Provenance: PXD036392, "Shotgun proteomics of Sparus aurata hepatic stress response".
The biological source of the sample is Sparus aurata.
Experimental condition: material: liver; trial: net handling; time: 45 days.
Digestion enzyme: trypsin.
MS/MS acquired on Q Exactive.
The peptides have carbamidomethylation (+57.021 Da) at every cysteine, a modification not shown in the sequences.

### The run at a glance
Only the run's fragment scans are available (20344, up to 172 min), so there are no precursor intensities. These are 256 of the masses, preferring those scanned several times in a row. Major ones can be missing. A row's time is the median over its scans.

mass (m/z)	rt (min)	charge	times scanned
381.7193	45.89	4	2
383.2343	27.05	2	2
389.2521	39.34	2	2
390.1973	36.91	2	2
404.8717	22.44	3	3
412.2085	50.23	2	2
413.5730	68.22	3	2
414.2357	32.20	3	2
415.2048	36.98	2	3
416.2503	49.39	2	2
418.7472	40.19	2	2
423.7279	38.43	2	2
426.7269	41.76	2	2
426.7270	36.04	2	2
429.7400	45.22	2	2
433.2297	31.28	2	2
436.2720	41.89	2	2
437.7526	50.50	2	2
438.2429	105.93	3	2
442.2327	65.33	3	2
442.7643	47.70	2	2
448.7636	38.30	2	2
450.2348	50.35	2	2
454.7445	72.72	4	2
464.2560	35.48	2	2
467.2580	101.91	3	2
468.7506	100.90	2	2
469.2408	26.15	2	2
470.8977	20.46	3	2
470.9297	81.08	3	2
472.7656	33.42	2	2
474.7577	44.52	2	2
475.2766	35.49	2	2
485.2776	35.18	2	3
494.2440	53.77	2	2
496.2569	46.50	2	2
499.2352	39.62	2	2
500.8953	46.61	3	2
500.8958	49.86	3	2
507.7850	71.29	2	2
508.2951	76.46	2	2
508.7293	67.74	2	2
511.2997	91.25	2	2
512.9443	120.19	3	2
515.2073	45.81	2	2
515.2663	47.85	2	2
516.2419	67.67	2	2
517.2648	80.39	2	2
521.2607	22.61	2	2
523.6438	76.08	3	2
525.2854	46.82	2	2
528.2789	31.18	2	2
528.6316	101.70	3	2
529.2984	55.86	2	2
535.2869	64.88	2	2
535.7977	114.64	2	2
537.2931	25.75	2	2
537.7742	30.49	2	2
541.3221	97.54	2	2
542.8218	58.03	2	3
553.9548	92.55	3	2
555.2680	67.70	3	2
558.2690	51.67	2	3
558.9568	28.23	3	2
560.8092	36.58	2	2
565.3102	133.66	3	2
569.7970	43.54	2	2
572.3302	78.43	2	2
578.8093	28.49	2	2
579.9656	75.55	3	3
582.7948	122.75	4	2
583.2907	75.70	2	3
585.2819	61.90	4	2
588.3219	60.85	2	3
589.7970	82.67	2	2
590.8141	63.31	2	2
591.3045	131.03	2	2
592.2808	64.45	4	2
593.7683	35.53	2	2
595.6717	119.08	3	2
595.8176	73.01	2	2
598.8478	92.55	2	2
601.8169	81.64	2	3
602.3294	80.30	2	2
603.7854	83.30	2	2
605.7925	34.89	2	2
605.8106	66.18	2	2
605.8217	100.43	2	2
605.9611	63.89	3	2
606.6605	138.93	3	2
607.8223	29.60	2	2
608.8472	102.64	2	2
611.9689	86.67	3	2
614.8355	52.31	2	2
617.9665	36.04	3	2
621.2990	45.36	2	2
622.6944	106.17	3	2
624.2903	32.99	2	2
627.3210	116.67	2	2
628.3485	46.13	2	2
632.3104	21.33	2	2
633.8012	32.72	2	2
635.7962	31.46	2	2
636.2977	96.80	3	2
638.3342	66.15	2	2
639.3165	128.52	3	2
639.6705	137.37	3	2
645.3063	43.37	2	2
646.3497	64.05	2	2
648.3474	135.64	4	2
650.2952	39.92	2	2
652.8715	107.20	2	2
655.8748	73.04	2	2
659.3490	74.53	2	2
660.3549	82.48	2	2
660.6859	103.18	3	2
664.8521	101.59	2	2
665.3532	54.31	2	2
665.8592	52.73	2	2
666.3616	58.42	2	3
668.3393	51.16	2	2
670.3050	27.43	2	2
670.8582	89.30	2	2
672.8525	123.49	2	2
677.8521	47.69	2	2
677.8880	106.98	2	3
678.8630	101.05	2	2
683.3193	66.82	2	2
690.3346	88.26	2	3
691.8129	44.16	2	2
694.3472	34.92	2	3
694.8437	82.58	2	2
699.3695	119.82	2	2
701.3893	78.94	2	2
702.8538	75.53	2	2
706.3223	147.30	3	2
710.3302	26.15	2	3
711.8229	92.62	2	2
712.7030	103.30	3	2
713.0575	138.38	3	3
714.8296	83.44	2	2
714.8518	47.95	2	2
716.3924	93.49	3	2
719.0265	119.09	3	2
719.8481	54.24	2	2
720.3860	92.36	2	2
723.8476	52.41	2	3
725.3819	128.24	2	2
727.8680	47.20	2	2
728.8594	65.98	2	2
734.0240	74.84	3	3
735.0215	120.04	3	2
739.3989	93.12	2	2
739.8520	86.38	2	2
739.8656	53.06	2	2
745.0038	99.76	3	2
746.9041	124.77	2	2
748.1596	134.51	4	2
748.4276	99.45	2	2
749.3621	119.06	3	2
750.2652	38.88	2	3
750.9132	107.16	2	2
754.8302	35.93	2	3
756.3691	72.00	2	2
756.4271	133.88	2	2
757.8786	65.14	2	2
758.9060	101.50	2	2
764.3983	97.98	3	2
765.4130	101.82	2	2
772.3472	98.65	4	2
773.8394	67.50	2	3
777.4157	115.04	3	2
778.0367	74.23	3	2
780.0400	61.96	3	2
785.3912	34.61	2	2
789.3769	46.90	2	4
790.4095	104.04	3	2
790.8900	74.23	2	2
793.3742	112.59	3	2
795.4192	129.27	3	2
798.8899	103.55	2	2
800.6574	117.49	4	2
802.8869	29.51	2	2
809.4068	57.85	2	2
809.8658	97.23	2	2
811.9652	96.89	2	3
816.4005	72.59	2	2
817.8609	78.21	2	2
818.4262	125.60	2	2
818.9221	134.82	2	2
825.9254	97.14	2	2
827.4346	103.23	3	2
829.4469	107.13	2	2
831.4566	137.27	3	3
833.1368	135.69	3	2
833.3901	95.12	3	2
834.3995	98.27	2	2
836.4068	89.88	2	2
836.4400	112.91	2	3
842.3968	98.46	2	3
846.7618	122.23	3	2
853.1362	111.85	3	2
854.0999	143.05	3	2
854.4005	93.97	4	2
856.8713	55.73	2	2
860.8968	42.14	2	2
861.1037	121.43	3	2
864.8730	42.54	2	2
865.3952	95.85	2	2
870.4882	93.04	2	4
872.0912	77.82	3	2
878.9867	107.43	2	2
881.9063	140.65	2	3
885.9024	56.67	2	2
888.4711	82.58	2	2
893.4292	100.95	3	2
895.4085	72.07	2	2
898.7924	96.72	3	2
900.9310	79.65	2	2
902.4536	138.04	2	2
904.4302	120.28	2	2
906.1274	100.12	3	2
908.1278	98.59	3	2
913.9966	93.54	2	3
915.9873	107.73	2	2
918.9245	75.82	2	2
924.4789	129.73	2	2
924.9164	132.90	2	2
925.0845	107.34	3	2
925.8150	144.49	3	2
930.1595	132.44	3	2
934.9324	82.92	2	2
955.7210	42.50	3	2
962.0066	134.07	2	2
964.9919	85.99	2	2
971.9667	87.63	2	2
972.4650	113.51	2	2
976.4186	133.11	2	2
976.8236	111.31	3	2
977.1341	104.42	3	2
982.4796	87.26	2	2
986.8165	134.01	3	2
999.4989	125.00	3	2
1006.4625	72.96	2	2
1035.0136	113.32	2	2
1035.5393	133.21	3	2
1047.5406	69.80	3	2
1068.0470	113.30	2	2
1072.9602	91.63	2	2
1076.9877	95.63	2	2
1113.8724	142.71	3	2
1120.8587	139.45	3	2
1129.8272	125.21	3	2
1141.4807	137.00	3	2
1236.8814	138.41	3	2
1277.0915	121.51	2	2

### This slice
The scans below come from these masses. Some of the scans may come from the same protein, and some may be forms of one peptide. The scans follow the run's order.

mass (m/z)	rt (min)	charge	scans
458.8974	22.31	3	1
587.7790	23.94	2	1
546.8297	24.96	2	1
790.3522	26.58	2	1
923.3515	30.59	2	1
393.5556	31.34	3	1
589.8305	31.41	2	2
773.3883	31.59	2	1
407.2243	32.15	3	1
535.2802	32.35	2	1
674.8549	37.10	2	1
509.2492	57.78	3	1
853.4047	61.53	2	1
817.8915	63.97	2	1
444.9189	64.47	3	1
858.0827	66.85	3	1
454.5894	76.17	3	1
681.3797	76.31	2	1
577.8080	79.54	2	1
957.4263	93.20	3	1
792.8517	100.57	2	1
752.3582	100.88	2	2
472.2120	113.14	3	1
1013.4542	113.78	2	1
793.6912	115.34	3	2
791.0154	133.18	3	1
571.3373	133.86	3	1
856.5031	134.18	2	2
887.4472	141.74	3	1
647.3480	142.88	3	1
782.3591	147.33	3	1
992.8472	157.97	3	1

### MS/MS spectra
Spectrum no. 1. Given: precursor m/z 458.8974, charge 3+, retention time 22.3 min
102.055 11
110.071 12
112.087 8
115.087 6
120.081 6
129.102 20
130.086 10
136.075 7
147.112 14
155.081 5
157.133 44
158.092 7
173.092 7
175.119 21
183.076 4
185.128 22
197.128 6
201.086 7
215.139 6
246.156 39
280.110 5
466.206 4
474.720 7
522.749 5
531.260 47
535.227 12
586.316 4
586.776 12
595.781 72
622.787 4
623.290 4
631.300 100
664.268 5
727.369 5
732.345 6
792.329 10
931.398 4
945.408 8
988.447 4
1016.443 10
Ion assignments: 175.119 = y1 +R | 246.156 = y2 +A | 535.227 = y4 +CE | 664.268 = y5 +E | 792.329 = y6 +Q | 474.720 = y7^2 +R | 531.260 = y8^2 +L | 595.781 = y9^2 +E | 631.300 = y10^2 +A | 185.128 = b2 +LA | 158.092 = y1-NH3 | 931.398 = y7-NH3 | 466.206 = y7-NH3^2 | 522.749 = y8-NH3^2 | 586.776 = y9-H2O^2 | 622.787 = y10-NH3^2 | 157.133 = a2 | 173.092 = internal AE-CO | 183.076 = internal AE-H2O | 201.086 = internal AE | 102.055 = E immonium | 112.087 = R-NH3 immonium | 623.290 = y10-NH3^2+i
Possible peptides:
1) LAELRQECEAR: 0.99
Source protein: SAP domain containing ribonucleoprotein (sarnp, A0A671UZD7)

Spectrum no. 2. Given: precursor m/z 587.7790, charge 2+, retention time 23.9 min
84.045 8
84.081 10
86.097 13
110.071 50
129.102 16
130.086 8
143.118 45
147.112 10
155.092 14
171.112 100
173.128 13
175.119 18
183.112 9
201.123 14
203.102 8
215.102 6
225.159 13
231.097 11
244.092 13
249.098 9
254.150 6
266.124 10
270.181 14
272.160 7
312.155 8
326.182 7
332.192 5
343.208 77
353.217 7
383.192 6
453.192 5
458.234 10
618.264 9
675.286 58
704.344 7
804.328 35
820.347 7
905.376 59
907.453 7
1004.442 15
Ion assignments: 175.119 = y1 +R | 343.208 = y3 +PA | 458.234 = y4 +D | 618.264 = y5 +C | 675.286 = y6 +G | 804.328 = y7 +E | 905.376 = y8 +T | 453.192 = y8^2 | 1004.442 = y9 +V | 171.112 = b2 +VA | 270.181 = b3 +V | 326.182 = y3-NH3 | 353.217 = b4-H2O | 143.118 = a2 | 173.128 = internal VT-CO | 183.112 = internal VT-H2O | 201.123 = internal VT | 203.102 = internal TE-CO | 231.097 = internal TE | 254.150 = internal AVT-H2O | 272.160 = internal AVT | 84.045 = E-H2O immonium
Possible peptides:
1) VAVTEGCDPAR: 0.99
Source protein: Filamin A (flna, A0A671TL89)

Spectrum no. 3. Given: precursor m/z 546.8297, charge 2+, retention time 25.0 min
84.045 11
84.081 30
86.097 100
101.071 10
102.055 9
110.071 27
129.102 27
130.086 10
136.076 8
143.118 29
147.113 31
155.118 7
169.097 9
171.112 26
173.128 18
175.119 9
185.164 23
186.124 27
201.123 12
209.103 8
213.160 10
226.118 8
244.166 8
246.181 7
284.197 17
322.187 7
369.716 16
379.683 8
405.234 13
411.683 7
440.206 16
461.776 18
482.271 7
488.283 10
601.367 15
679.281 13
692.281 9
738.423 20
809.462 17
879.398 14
Ion assignments: 147.113 = y1 +K | 246.181 = y2 +V | 488.283 = y4 +NQ | 601.367 = y5 +I | 738.423 = y6 +H | 369.716 = y6^2 | 809.462 = y7 +A | 405.234 = y7^2 | 461.776 = y8^2 +I | 171.112 = b2 +AV | 284.197 = b3 +I | 129.102 = y1-H2O | 130.086 = y1-NH3 | 143.118 = a2 | 185.164 = internal VI-CO | 209.103 = internal AH | 213.160 = internal VI | 322.187 = internal IAH | 84.045 = Q-NH3 immonium | 84.081 = K-NH3 immonium | 86.097 = L/I immonium | 101.071 = Q immonium | 110.071 = H immonium
Possible peptides:
1) AVIAHINQVK: 0.99
Source protein: Selenoprotein J (A0A671UJ02)

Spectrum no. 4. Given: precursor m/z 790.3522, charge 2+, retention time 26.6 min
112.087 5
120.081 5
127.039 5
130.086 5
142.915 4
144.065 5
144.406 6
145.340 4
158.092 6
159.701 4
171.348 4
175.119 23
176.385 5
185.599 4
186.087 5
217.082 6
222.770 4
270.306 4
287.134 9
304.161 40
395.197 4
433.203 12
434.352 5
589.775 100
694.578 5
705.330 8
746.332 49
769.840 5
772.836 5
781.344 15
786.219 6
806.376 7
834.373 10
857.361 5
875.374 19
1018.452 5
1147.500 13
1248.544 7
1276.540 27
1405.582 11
Ion assignments: 175.119 = y1 +R | 304.161 = y2 +E | 433.203 = y3 +E | 746.332 = y6 +PSE | 875.374 = y7 +E | 589.775 = y9^2 +FR | 186.087 = b3 +GGA | 287.134 = b4 +T | 705.330 = b7 +DFR | 834.373 = b8 +E | 1018.452 = b10 +PS | 1147.500 = b11 +E | 1276.540 = b12 +E | 1405.582 = b13 +E | 857.361 = y7-H2O | 158.092 = a3 | 806.376 = a8 | 1248.544 = a12 | 781.344 = precursor-H2O^2 | 217.082 = internal TD | 112.087 = R-NH3 immonium | 120.081 = F immonium
Possible peptides:
1) GGATDFREPSEEER: 0.99
Source protein: Eukaryotic translation initiation factor 4H (EIF4H, A0A671TVN6)

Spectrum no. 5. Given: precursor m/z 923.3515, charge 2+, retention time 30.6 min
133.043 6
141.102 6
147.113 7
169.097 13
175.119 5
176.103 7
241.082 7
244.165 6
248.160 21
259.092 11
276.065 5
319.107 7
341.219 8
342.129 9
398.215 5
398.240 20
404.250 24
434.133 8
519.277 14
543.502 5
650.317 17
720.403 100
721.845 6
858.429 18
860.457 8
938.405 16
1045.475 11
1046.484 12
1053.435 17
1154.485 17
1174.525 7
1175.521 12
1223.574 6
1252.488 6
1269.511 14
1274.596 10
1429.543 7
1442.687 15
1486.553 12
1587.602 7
Ion assignments: 147.113 = y1 +K | 248.160 = y2 +T | 404.250 = y4 +GV | 519.277 = y5 +D | 650.317 = y6 +M | 938.405 = y8 +CQ | 1053.435 = y9 +D | 1154.485 = y10 +T | 1269.511 = y11 +D | 1429.543 = y12 +C | 1486.553 = y13 +G | 1587.602 = y14 +T | 259.092 = b2 +EE | 1252.488 = y11-NH3 | 241.082 = b2-H2O | 342.129 = b3-H2O | 276.065 = internal CD | 319.107 = internal TGC | 434.133 = internal TGCD | 133.043 = C(cam) immonium
Possible peptides:
1) EETGCDTDCQMDGVTK: 0.99
Source protein: Selenoprotein J (A0A671UJ02)

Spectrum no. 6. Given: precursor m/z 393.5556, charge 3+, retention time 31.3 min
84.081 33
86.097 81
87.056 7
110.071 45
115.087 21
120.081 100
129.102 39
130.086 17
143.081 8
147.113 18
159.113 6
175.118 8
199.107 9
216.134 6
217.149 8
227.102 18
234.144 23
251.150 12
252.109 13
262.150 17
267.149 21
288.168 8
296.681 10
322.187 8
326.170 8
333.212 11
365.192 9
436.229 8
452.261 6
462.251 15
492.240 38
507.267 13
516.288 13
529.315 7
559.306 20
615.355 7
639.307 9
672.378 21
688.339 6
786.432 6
Ion assignments: 147.113 = y1 +K | 234.144 = y2 +S | 333.212 = y3 +V | 462.251 = y4 +E | 559.306 = y5 +P | 786.432 = y7 +NL | 143.081 = b2 +AA | 507.267 = b5 +LHN | 129.102 = y1-H2O | 130.086 = y1-NH3 | 216.134 = y2-H2O | 115.087 = a2 | 322.187 = internal ALH | 326.170 = internal PEV | 365.192 = internal LHN | 436.229 = internal ALHN | 84.081 = K-NH3 immonium | 86.097 = L/I immonium | 87.056 = N immonium | 110.071 = H immonium
Possible peptides:
1) AALHNLPEVSK: 0.99
Source protein: Glycine N-methyltransferase (GNMT, A0A671WPK4)

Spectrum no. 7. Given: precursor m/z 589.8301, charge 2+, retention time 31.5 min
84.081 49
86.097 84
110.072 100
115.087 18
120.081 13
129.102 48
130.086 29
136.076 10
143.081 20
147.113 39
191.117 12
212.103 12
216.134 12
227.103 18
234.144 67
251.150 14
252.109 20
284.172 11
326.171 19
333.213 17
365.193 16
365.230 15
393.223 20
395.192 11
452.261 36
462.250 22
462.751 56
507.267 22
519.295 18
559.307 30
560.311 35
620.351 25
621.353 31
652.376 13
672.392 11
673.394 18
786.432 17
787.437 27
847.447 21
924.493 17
The same neutral mass as scan 6, at another charge and at about the same time. Shared peaks include scan 6's b2, b5, y1, y2, y3, y5 and y7.
Ion assignments: 147.113 = y1 +K | 234.144 = y2 +S | 333.213 = y3 +V | 559.307 = y5 +PE | 672.392 = y6 +L | 786.432 = y7 +N | 143.081 = b2 +AA | 393.223 = b4 +LH | 507.267 = b5 +N | 620.351 = b6 +L | 129.102 = y1-H2O | 130.086 = y1-NH3 | 216.134 = y2-H2O | 115.087 = a2 | 365.230 = a4 | 227.103 = internal PE | 251.150 = internal LH | 252.109 = internal HN | 326.171 = internal PEV | 365.193 = internal LHN | 84.081 = K-NH3 immonium | 86.097 = L/I immonium | 110.072 = H immonium
Possible peptides:
1) AALHNLPEVSK: 0.99
Source protein: Glycine N-methyltransferase (GNMT, A0A671WPK4)

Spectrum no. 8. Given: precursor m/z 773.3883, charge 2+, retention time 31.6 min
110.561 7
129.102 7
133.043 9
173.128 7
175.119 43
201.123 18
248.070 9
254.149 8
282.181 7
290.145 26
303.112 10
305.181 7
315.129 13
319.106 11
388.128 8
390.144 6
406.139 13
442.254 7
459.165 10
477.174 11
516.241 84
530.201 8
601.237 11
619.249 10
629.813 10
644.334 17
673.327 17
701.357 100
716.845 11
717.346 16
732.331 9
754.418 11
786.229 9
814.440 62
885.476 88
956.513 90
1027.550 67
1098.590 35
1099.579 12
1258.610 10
Ion assignments: 175.119 = y1 +R | 290.145 = y2 +D | 516.241 = y4 +PE | 644.334 = y5 +K | 701.357 = y6 +G | 814.440 = y7 +L | 885.476 = y8 +A | 956.513 = y9 +A | 1027.550 = y10 +A | 1098.590 = y11 +A | 1258.610 = y12 +C | 629.813 = y12^2 | 673.327 = y13^2 +S | 716.845 = y14^2 +S | 201.123 = b2 +LS | 732.331 = b8 | 173.128 = a2 | 248.070 = internal SC | 303.112 = internal CAA | 319.106 = internal SCA | 390.144 = internal SCAA | 406.139 = internal SSCA | 133.043 = C(cam) immonium | 717.346 = y14^2+i
Possible peptides:
1) LSSCAAAALGKPEDR: 0.99
Source protein: D-dopachrome decarboxylase (ddt, A0A671V1Z6)

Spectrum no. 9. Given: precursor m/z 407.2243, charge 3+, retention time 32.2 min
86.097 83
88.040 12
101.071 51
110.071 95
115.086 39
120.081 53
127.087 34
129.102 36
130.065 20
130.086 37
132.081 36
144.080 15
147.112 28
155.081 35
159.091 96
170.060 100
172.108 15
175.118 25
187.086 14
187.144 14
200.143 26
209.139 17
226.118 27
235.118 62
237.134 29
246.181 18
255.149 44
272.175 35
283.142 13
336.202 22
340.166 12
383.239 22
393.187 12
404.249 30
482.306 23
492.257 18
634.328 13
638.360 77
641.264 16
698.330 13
Ion assignments: 147.112 = y1 +K | 246.181 = y2 +V | 404.249 = y4 +SA | 638.360 = y6 +PH | 129.102 = y1-H2O | 130.086 = y1-NH3 | 272.175 = a2 | 283.142 = internal GPQ | 393.187 = internal PHSA | 492.257 = internal PHSAV | 86.097 = L/I immonium | 101.071 = Q immonium | 110.071 = H immonium | 159.091 = W immonium
Possible peptides:
1) WLGPQPHSAVK: 0.90
Source protein: Glutathione S-transferase kappa (gstk1, A0A671WAQ9)

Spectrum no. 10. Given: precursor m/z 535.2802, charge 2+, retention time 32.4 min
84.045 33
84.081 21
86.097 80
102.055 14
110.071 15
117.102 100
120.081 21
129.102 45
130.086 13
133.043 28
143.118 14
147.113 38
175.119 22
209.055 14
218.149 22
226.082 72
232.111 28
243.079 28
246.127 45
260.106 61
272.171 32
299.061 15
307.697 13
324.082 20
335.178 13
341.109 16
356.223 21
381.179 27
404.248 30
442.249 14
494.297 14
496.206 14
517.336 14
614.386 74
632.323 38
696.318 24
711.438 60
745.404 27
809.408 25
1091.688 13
Ion assignments: 147.113 = y1 +K | 218.149 = y2 +A | 404.248 = y4 +SV | 517.336 = y5 +I | 614.386 = y6 +P | 307.697 = y6^2 | 711.438 = y7 +P | 356.223 = y7^2 | 129.102 = y1-H2O | 130.086 = y1-NH3 | 226.082 = b2-H2O | 341.109 = b3-H2O | 102.055 = a1 | 494.297 = internal PPISV | 84.045 = E-H2O immonium | 84.081 = K-NH3 immonium | 86.097 = L/I immonium
Possible peptides:
1) ENDPPISVAK: 0.99
Source protein: Protein disulfide-isomerase A4 (PDIA4, A0A671WKI0)

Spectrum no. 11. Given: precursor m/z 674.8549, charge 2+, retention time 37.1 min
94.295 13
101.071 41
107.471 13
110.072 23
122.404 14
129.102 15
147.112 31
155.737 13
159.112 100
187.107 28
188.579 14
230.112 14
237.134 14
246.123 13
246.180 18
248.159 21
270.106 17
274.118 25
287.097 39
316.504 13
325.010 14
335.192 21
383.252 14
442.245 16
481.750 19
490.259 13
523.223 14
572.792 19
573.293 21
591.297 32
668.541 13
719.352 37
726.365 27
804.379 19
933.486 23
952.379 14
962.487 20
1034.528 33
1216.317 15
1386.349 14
Ion assignments: 147.112 = y1 +K | 246.180 = y2 +V | 591.297 = y5 +TDE | 719.352 = y6 +Q | 933.486 = y8 +TI | 1034.528 = y9 +T | 187.107 = b2 +SV | 129.102 = y1-H2O | 572.792 = y10-H2O^2 | 159.112 = a2 | 230.112 = internal QT | 101.071 = Q immonium | 573.293 = y10-H2O^2+i
Possible peptides:
1) SVQTTIQTDEVK: 0.90
Source protein: ER lipid raft associated 2 (ERLIN2, A0A671XQF7)
Probably co-isolated: GNDVHVYDISTK, 2+, precursor 674.33. Ions: 248.159 = y2 | 287.097 = b3 | 335.192 = y3 | 523.223 = b5 | 726.365 = y6 | 962.487 = y8

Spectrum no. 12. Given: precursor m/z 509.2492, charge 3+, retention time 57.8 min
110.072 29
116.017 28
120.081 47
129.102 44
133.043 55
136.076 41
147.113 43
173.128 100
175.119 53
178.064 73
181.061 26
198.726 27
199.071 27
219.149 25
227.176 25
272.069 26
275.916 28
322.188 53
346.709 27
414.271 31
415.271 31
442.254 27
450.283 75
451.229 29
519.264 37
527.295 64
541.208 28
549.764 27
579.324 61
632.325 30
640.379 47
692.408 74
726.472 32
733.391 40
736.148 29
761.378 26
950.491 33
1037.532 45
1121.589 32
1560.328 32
Ion assignments: 147.113 = y1 +K | 450.283 = y3 +FR | 579.324 = y4 +E | 692.408 = y5 +L | 346.709 = y5^2 | 950.491 = y7 +EE | 1037.532 = y8 +S | 519.264 = y8^2 | 129.102 = y1-H2O | 272.069 = b2-NH3 | 133.043 = a1 | 120.081 = F immonium
Possible peptides:
1) CQSLSEELEFRK: 0.99
Source protein: Lamin B2 (LMNB2, A0A671Y0Q6)

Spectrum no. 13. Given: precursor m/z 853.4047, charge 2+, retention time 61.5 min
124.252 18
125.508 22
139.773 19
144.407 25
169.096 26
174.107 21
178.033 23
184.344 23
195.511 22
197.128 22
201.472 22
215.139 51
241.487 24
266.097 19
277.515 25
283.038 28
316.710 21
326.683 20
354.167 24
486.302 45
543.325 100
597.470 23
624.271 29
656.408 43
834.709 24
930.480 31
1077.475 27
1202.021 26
Ion assignments: 486.302 = y4 | 543.325 = y5 +G | 656.408 = y6 +I | 930.480 = y8 +NC | 354.167 = b3-H2O | 215.139 = a2
Possible peptides:
1) EIESTDTNCIGPTLR: 0.90
Source protein: Exocyst complex component (EXOC6B, A0A671VB77)

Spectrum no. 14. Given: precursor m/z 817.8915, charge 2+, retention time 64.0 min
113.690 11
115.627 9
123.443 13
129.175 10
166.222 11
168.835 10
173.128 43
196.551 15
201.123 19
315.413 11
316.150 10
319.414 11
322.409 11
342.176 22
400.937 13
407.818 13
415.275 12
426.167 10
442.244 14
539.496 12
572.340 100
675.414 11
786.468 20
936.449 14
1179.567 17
Ion assignments: 572.340 = y6 | 786.468 = y8 +TI | 201.123 = b2 +SL | 316.150 = b3 +D | 173.128 = a2
Possible peptides:
1) SLDSDDSETIPSGALK: 0.90
Source protein: WD repeat-containing protein 44 (WDR44, A0A671YKR7)

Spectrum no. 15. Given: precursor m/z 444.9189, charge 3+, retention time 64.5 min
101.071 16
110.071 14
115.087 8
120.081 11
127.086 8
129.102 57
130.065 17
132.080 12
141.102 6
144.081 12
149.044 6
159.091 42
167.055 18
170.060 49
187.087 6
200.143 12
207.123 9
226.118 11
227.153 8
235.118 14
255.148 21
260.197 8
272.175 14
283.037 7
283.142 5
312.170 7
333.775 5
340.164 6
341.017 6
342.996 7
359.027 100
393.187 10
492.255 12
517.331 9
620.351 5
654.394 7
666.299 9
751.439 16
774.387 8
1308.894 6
Against scan 9, the neutral mass is about 113.08 Da heavier. Shifted by that mass: that scan's y1 to 260.197 (y2 here), y4 to 517.331 (y5 here), y6 to 751.439 (y7 here).
Ion assignments: 260.197 = y2 +KL | 517.331 = y5 +SAV | 654.394 = y6 +H | 751.439 = y7 +P | 272.175 = a2 | 101.071 = Q immonium | 110.071 = H immonium | 159.091 = W immonium
Possible peptides:
1) WLGPQPHSAVKL: 0.90
Source protein: Glutathione S-transferase kappa (gstk1, A0A671WAQ9)

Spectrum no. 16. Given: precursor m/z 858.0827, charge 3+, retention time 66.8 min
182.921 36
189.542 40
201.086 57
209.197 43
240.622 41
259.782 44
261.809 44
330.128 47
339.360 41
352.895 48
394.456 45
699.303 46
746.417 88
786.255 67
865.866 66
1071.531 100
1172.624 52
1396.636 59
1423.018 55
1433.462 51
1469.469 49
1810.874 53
Ion assignments: 746.417 = y7 | 1071.531 = y22^2 | 201.086 = b2 +AE | 330.128 = b3 +E
Possible peptides:
1) AEETPGSTGAGDRNEASPVPGQGLFK: 0.60
Source protein: Cardiolipin synthase (CMP-forming) (CRLS1, A0A671V2R5), if the peptide is right

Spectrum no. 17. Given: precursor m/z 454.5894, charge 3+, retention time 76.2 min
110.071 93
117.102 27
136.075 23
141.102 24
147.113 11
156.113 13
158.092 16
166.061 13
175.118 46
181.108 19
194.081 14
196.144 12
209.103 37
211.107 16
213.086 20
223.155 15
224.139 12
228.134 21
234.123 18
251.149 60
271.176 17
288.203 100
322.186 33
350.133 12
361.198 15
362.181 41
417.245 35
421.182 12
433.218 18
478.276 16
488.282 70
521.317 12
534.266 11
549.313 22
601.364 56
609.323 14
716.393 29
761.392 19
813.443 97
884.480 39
Ion assignments: 175.118 = y1 +R | 288.203 = y2 +L | 417.245 = y3 +E | 488.282 = y4 +A | 601.364 = y5 +L | 716.393 = y6 +D | 813.443 = y7 +P | 884.480 = y8 +A | 228.134 = b2 +VQ | 478.276 = b4 +LH | 549.313 = b5 +A | 761.392 = b7 +PD | 158.092 = y1-NH3 | 271.176 = y2-NH3 | 211.107 = b2-NH3 | 521.317 = a5 | 181.108 = internal HA-CO | 209.103 = internal HA | 213.086 = internal PD | 223.155 = internal LH-CO | 251.149 = internal LH | 322.186 = internal LHA | 421.182 = internal HAPD | 110.071 = H immonium
Possible peptides:
1) VQLHAPDLAELR: 0.99
Source protein: Chromosome 11 open reading frame 54 (C11orf54, A0A671U1P1)

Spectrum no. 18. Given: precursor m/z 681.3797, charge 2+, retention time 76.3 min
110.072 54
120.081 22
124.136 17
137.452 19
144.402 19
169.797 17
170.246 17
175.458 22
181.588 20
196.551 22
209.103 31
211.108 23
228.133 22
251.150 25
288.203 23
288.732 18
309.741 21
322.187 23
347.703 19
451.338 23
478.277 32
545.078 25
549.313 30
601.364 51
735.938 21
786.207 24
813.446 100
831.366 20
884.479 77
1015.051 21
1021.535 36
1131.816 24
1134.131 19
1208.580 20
Same neutral mass as scan 17, at another charge and at about the same time. Recurring here: that scan's b2, b4, b5, y2, y5, y7 and y8.
Ion assignments: 288.203 = y2 +LR | 601.364 = y5 +LAE | 813.446 = y7 +PD | 884.479 = y8 +A | 1021.535 = y9 +H | 228.133 = b2 +VQ | 478.277 = b4 +LH | 549.313 = b5 +A | 211.108 = b2-NH3 | 209.103 = internal HA | 251.150 = internal LH | 322.187 = internal LHA | 110.072 = H immonium
Possible peptides:
1) VQLHAPDLAELR: 0.99
Source protein: Chromosome 11 open reading frame 54 (C11orf54, A0A671U1P1)

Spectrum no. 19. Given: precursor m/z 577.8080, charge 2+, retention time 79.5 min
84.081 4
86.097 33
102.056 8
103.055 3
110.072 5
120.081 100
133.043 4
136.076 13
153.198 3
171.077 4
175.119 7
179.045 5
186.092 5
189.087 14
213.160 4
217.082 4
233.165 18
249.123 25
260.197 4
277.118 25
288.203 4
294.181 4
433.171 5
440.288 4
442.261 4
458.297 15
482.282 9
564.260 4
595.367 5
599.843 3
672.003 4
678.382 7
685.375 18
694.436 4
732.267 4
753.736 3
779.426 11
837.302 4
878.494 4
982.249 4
Ion assignments: 260.197 = y2 +LK | 458.297 = y4 +PT | 678.382 = y6 +GY | 779.426 = y7 +T | 878.494 = y8 +V | 277.118 = b2 +FE | 440.288 = y4-H2O | 249.123 = a2 | 84.081 = K-NH3 immonium | 86.097 = L/I immonium | 102.056 = E immonium | 120.081 = F immonium | 136.076 = Y immonium
Possible peptides:
1) FEVTGYPTLK: 0.99
Source protein: Protein disulfide-isomerase A4 (PDIA4, A0A671WKI0)

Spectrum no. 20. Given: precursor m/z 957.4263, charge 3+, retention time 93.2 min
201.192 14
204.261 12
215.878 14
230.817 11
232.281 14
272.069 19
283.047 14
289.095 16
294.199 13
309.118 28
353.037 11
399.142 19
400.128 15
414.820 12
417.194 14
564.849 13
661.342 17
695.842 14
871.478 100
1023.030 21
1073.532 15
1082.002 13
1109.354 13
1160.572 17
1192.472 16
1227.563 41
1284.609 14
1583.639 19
Ion assignments: 661.342 = y5 | 871.478 = y7 +PI | 1073.532 = y9 +SD | 1160.572 = y10 +S | 1227.563 = y21^2 | 289.095 = b2 +QC | 417.194 = y3-NH3 | 272.069 = b2-NH3 | 399.142 = b3-H2O | 400.128 = b3-NH3
Possible peptides:
1) QCQPPVCTHNMLEDSSDPILNCVR: 0.90
Source protein: Glycogen [starch] synthase (GYS1, A0A671VQQ0)

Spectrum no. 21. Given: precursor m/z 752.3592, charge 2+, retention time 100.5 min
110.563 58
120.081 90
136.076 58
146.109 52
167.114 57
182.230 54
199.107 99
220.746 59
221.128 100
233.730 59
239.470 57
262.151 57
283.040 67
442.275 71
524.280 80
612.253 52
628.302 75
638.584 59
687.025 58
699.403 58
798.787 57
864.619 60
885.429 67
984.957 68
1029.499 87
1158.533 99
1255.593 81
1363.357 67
Ion assignments: 262.151 = y2 +SR | 524.280 = y4 +VY | 1029.499 = y9 | 1158.533 = y10 +E | 1255.593 = y11 +P | 628.302 = y11^2 | 221.128 = a2 | 120.081 = F immonium | 136.076 = Y immonium
Possible peptides:
1) TFPEGSFDVVYSR: 0.99
Source protein: phosphoethanolamine N-methyltransferase (pmt, A0A671VYI3)

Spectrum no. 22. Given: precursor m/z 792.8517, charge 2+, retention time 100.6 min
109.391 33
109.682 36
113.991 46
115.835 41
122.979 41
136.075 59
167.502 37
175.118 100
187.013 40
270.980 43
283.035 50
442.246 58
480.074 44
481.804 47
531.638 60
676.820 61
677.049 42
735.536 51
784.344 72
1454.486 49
Ion assignments: no ion series assigned
Possible peptides: no peptide assigned

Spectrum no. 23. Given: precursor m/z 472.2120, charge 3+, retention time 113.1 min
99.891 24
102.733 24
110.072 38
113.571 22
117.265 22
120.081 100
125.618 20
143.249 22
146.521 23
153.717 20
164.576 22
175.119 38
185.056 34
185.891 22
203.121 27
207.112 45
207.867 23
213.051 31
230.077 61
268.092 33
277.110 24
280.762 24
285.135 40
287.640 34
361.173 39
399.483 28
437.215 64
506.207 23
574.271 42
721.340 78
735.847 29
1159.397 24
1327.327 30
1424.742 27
Ion assignments: 175.119 = y1 +R | 437.215 = y3 +FD | 574.271 = y4 +H | 287.640 = y4^2 | 721.340 = y5 +F | 361.173 = y5^2 | 230.077 = b2 +DN | 213.051 = b2-NH3 | 285.135 = internal FH | 110.072 = H immonium | 120.081 = F immonium
Possible peptides:
1) DNMVSFFHFDR: 0.99
Source protein: a variant or close relative of Sulfotransferase (LOC115584909, A0A671VKQ3)

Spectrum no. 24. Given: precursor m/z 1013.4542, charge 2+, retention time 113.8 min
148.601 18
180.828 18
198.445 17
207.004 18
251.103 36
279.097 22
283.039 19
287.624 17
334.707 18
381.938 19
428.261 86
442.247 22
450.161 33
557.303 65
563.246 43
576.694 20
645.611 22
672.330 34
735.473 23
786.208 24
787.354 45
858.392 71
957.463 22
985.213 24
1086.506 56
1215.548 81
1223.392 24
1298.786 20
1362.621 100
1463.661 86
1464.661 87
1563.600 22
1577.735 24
Ion assignments: 428.261 = y4 | 557.303 = y5 +E | 672.330 = y6 +D | 787.354 = y7 +D | 858.392 = y8 +A | 957.463 = y9 +V | 1086.506 = y10 +E | 1215.548 = y11 +E | 1362.621 = y12 +F | 1463.661 = y13 +T | 279.097 = b2 +DY | 450.161 = b4 +GN | 563.246 = b5 +L | 251.103 = a2 | 1464.661 = y13+i
Possible peptides:
1) DYGNLTFEEVADDEPVGR: 0.99
Source protein: Arginase (ARG1, A0A671WQ21)

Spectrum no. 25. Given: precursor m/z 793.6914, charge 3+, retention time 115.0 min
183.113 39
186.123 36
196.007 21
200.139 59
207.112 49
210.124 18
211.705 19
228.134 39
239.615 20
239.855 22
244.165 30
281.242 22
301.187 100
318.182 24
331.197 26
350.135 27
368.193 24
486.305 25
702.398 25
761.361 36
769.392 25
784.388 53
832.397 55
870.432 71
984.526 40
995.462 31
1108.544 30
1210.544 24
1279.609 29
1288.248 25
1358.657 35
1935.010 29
Ion assignments: 301.187 = y3 +PGK | 486.305 = y5 +GK | 761.361 = y7 +CD | 832.397 = y8 +A | 995.462 = y9 +Y | 1108.544 = y10 +L | 1279.609 = y12 +GN | 350.135 = b3 +FSD | 186.123 = y2-H2O | 207.112 = a2 | 318.182 = internal FGL
Possible peptides:
1) FSDCCFGLLGNLYACDGKPGK: 0.90
Source protein: Chromosome 11 open reading frame 54 (C11orf54, A0A671U1P1)

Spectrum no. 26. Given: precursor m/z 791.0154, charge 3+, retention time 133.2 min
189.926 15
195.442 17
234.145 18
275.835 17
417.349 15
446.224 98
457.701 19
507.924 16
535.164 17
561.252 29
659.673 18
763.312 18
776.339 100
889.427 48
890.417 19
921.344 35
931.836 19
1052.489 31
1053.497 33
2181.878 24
Ion assignments: 234.145 = y2 +SK | 446.224 = y4 +PD | 561.252 = y5 +D | 776.339 = y7 +SQ | 889.427 = y8 +L | 1052.489 = y9 +Y | 535.164 = b4 | 921.344 = b8 | 1053.497 = y9+i
Possible peptides:
1) MCDQISDAVLDAYLSQDPDSK: 0.90
Source protein: S-adenosylmethionine synthase (mat2al, A0A671WKB1)

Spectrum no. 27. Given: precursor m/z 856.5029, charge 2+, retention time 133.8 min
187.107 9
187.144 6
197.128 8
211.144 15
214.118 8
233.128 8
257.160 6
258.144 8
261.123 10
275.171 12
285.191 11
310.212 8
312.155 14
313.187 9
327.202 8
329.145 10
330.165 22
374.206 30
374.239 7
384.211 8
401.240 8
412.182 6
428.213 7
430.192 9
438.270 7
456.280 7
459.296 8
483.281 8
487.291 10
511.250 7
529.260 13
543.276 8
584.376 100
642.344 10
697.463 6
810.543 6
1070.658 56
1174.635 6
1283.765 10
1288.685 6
Ion assignments: 275.171 = y2 +QK | 374.239 = y3 +V | 584.376 = y5 +PL | 697.463 = y6 +I | 810.543 = y7 +L | 1070.658 = y9 +PY | 1283.765 = y12 +GGV | 330.165 = b3 +ITD | 543.276 = b6 +VGG | 642.344 = b7 +V | 257.160 = y2-H2O | 258.144 = y2-NH3 | 197.128 = b2-H2O | 312.155 = b3-H2O | 187.144 = a2 | 211.144 = internal IP | 214.118 = internal VGG | 233.128 = internal PY-CO | 261.123 = internal PY | 310.212 = internal PLV | 313.187 = internal VGGV | 329.145 = internal DVGG | 374.206 = internal PYL | 438.270 = internal PLVQ | 487.291 = internal PYLI
Possible peptides:
1) ITDVGGVPYLIPLVQK: 0.99
Source protein: Chromosome 11 open reading frame 54 (C11orf54, A0A671U1P1)

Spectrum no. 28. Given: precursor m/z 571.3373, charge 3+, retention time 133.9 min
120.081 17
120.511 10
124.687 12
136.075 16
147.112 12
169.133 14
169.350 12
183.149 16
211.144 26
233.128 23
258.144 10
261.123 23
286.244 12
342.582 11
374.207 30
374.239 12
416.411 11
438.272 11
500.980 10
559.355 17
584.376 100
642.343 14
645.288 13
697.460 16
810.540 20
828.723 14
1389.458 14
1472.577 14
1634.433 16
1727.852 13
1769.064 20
Same neutral mass as scan 27, in a different charge state and at about the same time. Recurring here: scan 27's b7, y3, y5, y6 and y7.
Ion assignments: 147.112 = y1 +K | 374.239 = y3 +VQ | 584.376 = y5 +PL | 697.460 = y6 +I | 810.540 = y7 +L | 642.343 = b7 | 258.144 = y2-NH3 | 374.207 = internal PYL | 438.272 = internal PLVQ | 136.075 = Y immonium
Possible peptides:
1) ITDVGGVPYLIPLVQK: 0.90
Source protein: Chromosome 11 open reading frame 54 (C11orf54, A0A671U1P1)

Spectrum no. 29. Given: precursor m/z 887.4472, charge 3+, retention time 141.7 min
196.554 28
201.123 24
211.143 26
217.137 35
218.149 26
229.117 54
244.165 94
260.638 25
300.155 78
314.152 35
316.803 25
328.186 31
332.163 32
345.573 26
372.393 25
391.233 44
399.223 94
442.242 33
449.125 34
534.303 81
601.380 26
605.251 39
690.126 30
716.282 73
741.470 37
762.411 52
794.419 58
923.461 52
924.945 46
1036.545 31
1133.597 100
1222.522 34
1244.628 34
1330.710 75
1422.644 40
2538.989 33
Ion assignments: 244.165 = y2 +PK | 391.233 = y3 +F | 794.419 = y8 | 923.461 = y9 +E | 1036.545 = y10 +L | 1133.597 = y11 +P | 924.945 = y17^2 | 300.155 = b3 +AVE | 399.223 = b4 +V | 1244.628 = y12-NH3 | 328.186 = internal VEV | 449.125 = internal CCQ | 716.282 = internal PGLCCQ
Possible peptides:
1) AVEVVNSLPGLCCQPLEGGAFAFPK: 0.90
Source protein: alanine transaminase (LOC115572309, A0A671Y7B2)

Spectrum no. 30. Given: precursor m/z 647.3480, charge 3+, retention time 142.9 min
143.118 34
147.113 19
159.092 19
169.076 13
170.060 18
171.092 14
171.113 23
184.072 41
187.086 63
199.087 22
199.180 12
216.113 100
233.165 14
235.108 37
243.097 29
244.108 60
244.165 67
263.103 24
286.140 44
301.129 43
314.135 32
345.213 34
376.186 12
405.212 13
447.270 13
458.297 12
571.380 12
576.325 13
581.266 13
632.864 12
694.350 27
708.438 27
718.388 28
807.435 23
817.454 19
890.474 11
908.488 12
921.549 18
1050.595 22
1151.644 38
Ion assignments: 147.113 = y1 +K | 244.165 = y2 +P | 345.213 = y3 +T | 458.297 = y4 +I | 571.380 = y5 +L | 708.438 = y6 +H | 921.549 = y8 +NV | 1050.595 = y9 +E | 1151.644 = y10 +T | 576.325 = y10^2 | 632.864 = y11^2 +L | 244.108 = b2 +GW | 301.129 = b3 +G | 216.113 = a2 | 143.118 = internal GL-CO | 171.113 = internal GL | 235.108 = internal DF-CO | 263.103 = internal DF | 286.140 = internal GLD | 376.186 = internal LDF | 159.092 = W immonium
Possible peptides:
1) GWGLDFLTENVHLITPK: 0.99
Source protein: thiopurine S-methyltransferase (LOC115578729, A0A671VXK9)

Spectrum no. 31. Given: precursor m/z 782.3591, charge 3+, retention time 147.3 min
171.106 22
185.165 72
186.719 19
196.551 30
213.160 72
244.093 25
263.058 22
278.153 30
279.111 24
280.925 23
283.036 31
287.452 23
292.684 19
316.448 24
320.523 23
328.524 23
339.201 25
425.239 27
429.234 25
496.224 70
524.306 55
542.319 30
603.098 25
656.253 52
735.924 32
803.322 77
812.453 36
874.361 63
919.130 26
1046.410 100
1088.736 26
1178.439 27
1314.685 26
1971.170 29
Ion assignments: 278.153 = y2 +MK | 496.224 = y4 +SM | 656.253 = y5 +C | 803.322 = y6 +F | 874.361 = y7 +A | 1046.410 = y9 +GD | 213.160 = b2 +VL | 542.319 = b5 +ETV | 812.453 = b8 +VNG | 425.239 = b4-H2O | 524.306 = b5-H2O | 185.165 = a2 | 244.093 = internal EN | 429.234 = internal ETVV
Possible peptides:
1) VLETVVNGIENMGDAFCSMMK: 0.90
Source protein: Prostaglandin reductase 2 (PTGR2, A0A671YVV8)

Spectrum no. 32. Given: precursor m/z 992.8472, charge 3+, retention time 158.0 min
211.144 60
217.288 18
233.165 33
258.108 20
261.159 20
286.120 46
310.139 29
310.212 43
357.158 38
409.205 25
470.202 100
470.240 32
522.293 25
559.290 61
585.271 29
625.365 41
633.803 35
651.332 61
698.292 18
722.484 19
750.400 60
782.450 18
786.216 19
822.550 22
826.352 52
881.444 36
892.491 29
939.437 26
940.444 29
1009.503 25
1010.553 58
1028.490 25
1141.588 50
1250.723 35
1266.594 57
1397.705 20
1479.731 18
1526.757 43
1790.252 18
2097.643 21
Ion assignments: 559.290 = y6 | 1028.490 = y10 | 261.159 = b2 +FL | 782.450 = b7 | 1010.553 = b9 +EV | 1141.588 = b10 +M | 1397.705 = b12 +QQ | 1526.757 = b13 +E | 233.165 = a2 | 286.120 = internal PMG | 310.139 = internal PPD | 310.212 = internal PIV | 357.158 = internal PMGA | 409.205 = internal PPDV | 470.202 = internal PAWD | 470.240 = internal PMGAL | 522.293 = internal PPDVL | 651.332 = internal PPDVLE | 698.292 = internal PAWDPM
Possible peptides:
1) FLPPDVLEVMQQEPIVLPAWDPMGALA: 0.90
Source protein: Bleomycin hydrolase (BLMH, A0A671WIL6)

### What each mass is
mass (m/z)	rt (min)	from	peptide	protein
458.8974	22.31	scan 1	LAELRQECEAR	sarnp
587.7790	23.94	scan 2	VAVTEGCDPAR	flna
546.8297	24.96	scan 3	AVIAHINQVK	Selenoprotein J (A0A671UJ02)
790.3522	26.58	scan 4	GGATDFREPSEEER	EIF4H
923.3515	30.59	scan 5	EETGCDTDCQMDGVTK	Selenoprotein J (A0A671UJ02)
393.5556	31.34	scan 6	AALHNLPEVSK	GNMT
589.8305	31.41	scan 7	AALHNLPEVSK	GNMT
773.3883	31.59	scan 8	LSSCAAAALGKPEDR	ddt
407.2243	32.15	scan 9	WLGPQPHSAVK	gstk1
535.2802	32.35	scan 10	ENDPPISVAK	PDIA4
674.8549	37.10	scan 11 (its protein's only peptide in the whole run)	SVQTTIQTDEVK	ERLIN2 (rests on one peptide)
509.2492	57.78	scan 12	CQSLSEELEFRK	LMNB2
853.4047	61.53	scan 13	EIESTDTNCIGPTLR	EXOC6B
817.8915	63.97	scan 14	SLDSDDSETIPSGALK	WDR44
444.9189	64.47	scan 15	WLGPQPHSAVKL	gstk1
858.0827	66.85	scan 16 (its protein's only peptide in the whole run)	AEETPGSTGAGDRNEASPVPGQGLFK (uncertain)	CRLS1, if the peptide is right (rests on one peptide)
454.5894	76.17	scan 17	VQLHAPDLAELR	C11orf54
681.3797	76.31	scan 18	VQLHAPDLAELR	C11orf54
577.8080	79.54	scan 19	FEVTGYPTLK	PDIA4
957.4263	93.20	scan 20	QCQPPVCTHNMLEDSSDPILNCVR	GYS1
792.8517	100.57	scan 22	unlabelled	-
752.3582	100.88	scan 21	TFPEGSFDVVYSR	pmt
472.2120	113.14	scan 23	DNMVSFFHFDR	a variant or close relative of Sulfotransferase (A0A671VKQ3)
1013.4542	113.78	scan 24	DYGNLTFEEVADDEPVGR	ARG1
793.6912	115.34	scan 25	FSDCCFGLLGNLYACDGKPGK	C11orf54
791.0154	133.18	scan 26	MCDQISDAVLDAYLSQDPDSK	mat2al
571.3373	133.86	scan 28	ITDVGGVPYLIPLVQK	C11orf54
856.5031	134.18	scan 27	ITDVGGVPYLIPLVQK	C11orf54
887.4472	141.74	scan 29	AVEVVNSLPGLCCQPLEGGAFAFPK	alanine transaminase (A0A671Y7B2)
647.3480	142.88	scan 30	GWGLDFLTENVHLITPK	thiopurine S-methyltransferase (A0A671VXK9)
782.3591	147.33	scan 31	VLETVVNGIENMGDAFCSMMK	PTGR2
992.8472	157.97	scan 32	FLPPDVLEVMQQEPIVLPAWDPMGALA	BLMH

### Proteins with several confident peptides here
- Scans 3 and 5: 2 peptides of Selenoprotein J (A0A671UJ02). These scans cover residues 169-184 and 260-269 of its 287 residues.
- Scans 9 and 15: 2 peptides of Glutathione S-transferase kappa (gstk1, A0A671WAQ9). These scans cover residues 216-227 of its 227 residues.
- Scans 10 and 19: 2 peptides of Protein disulfide-isomerase A4 (PDIA4, A0A671WKI0). These scans cover residues 105-114 and 242-251 of its 640 residues.
- Scans 17, 18, 25, 27 and 28: 3 peptides of Chromosome 11 open reading frame 54 (C11orf54, A0A671U1P1). These scans cover residues 10-21, 63-78 and 153-173 of its 319 residues.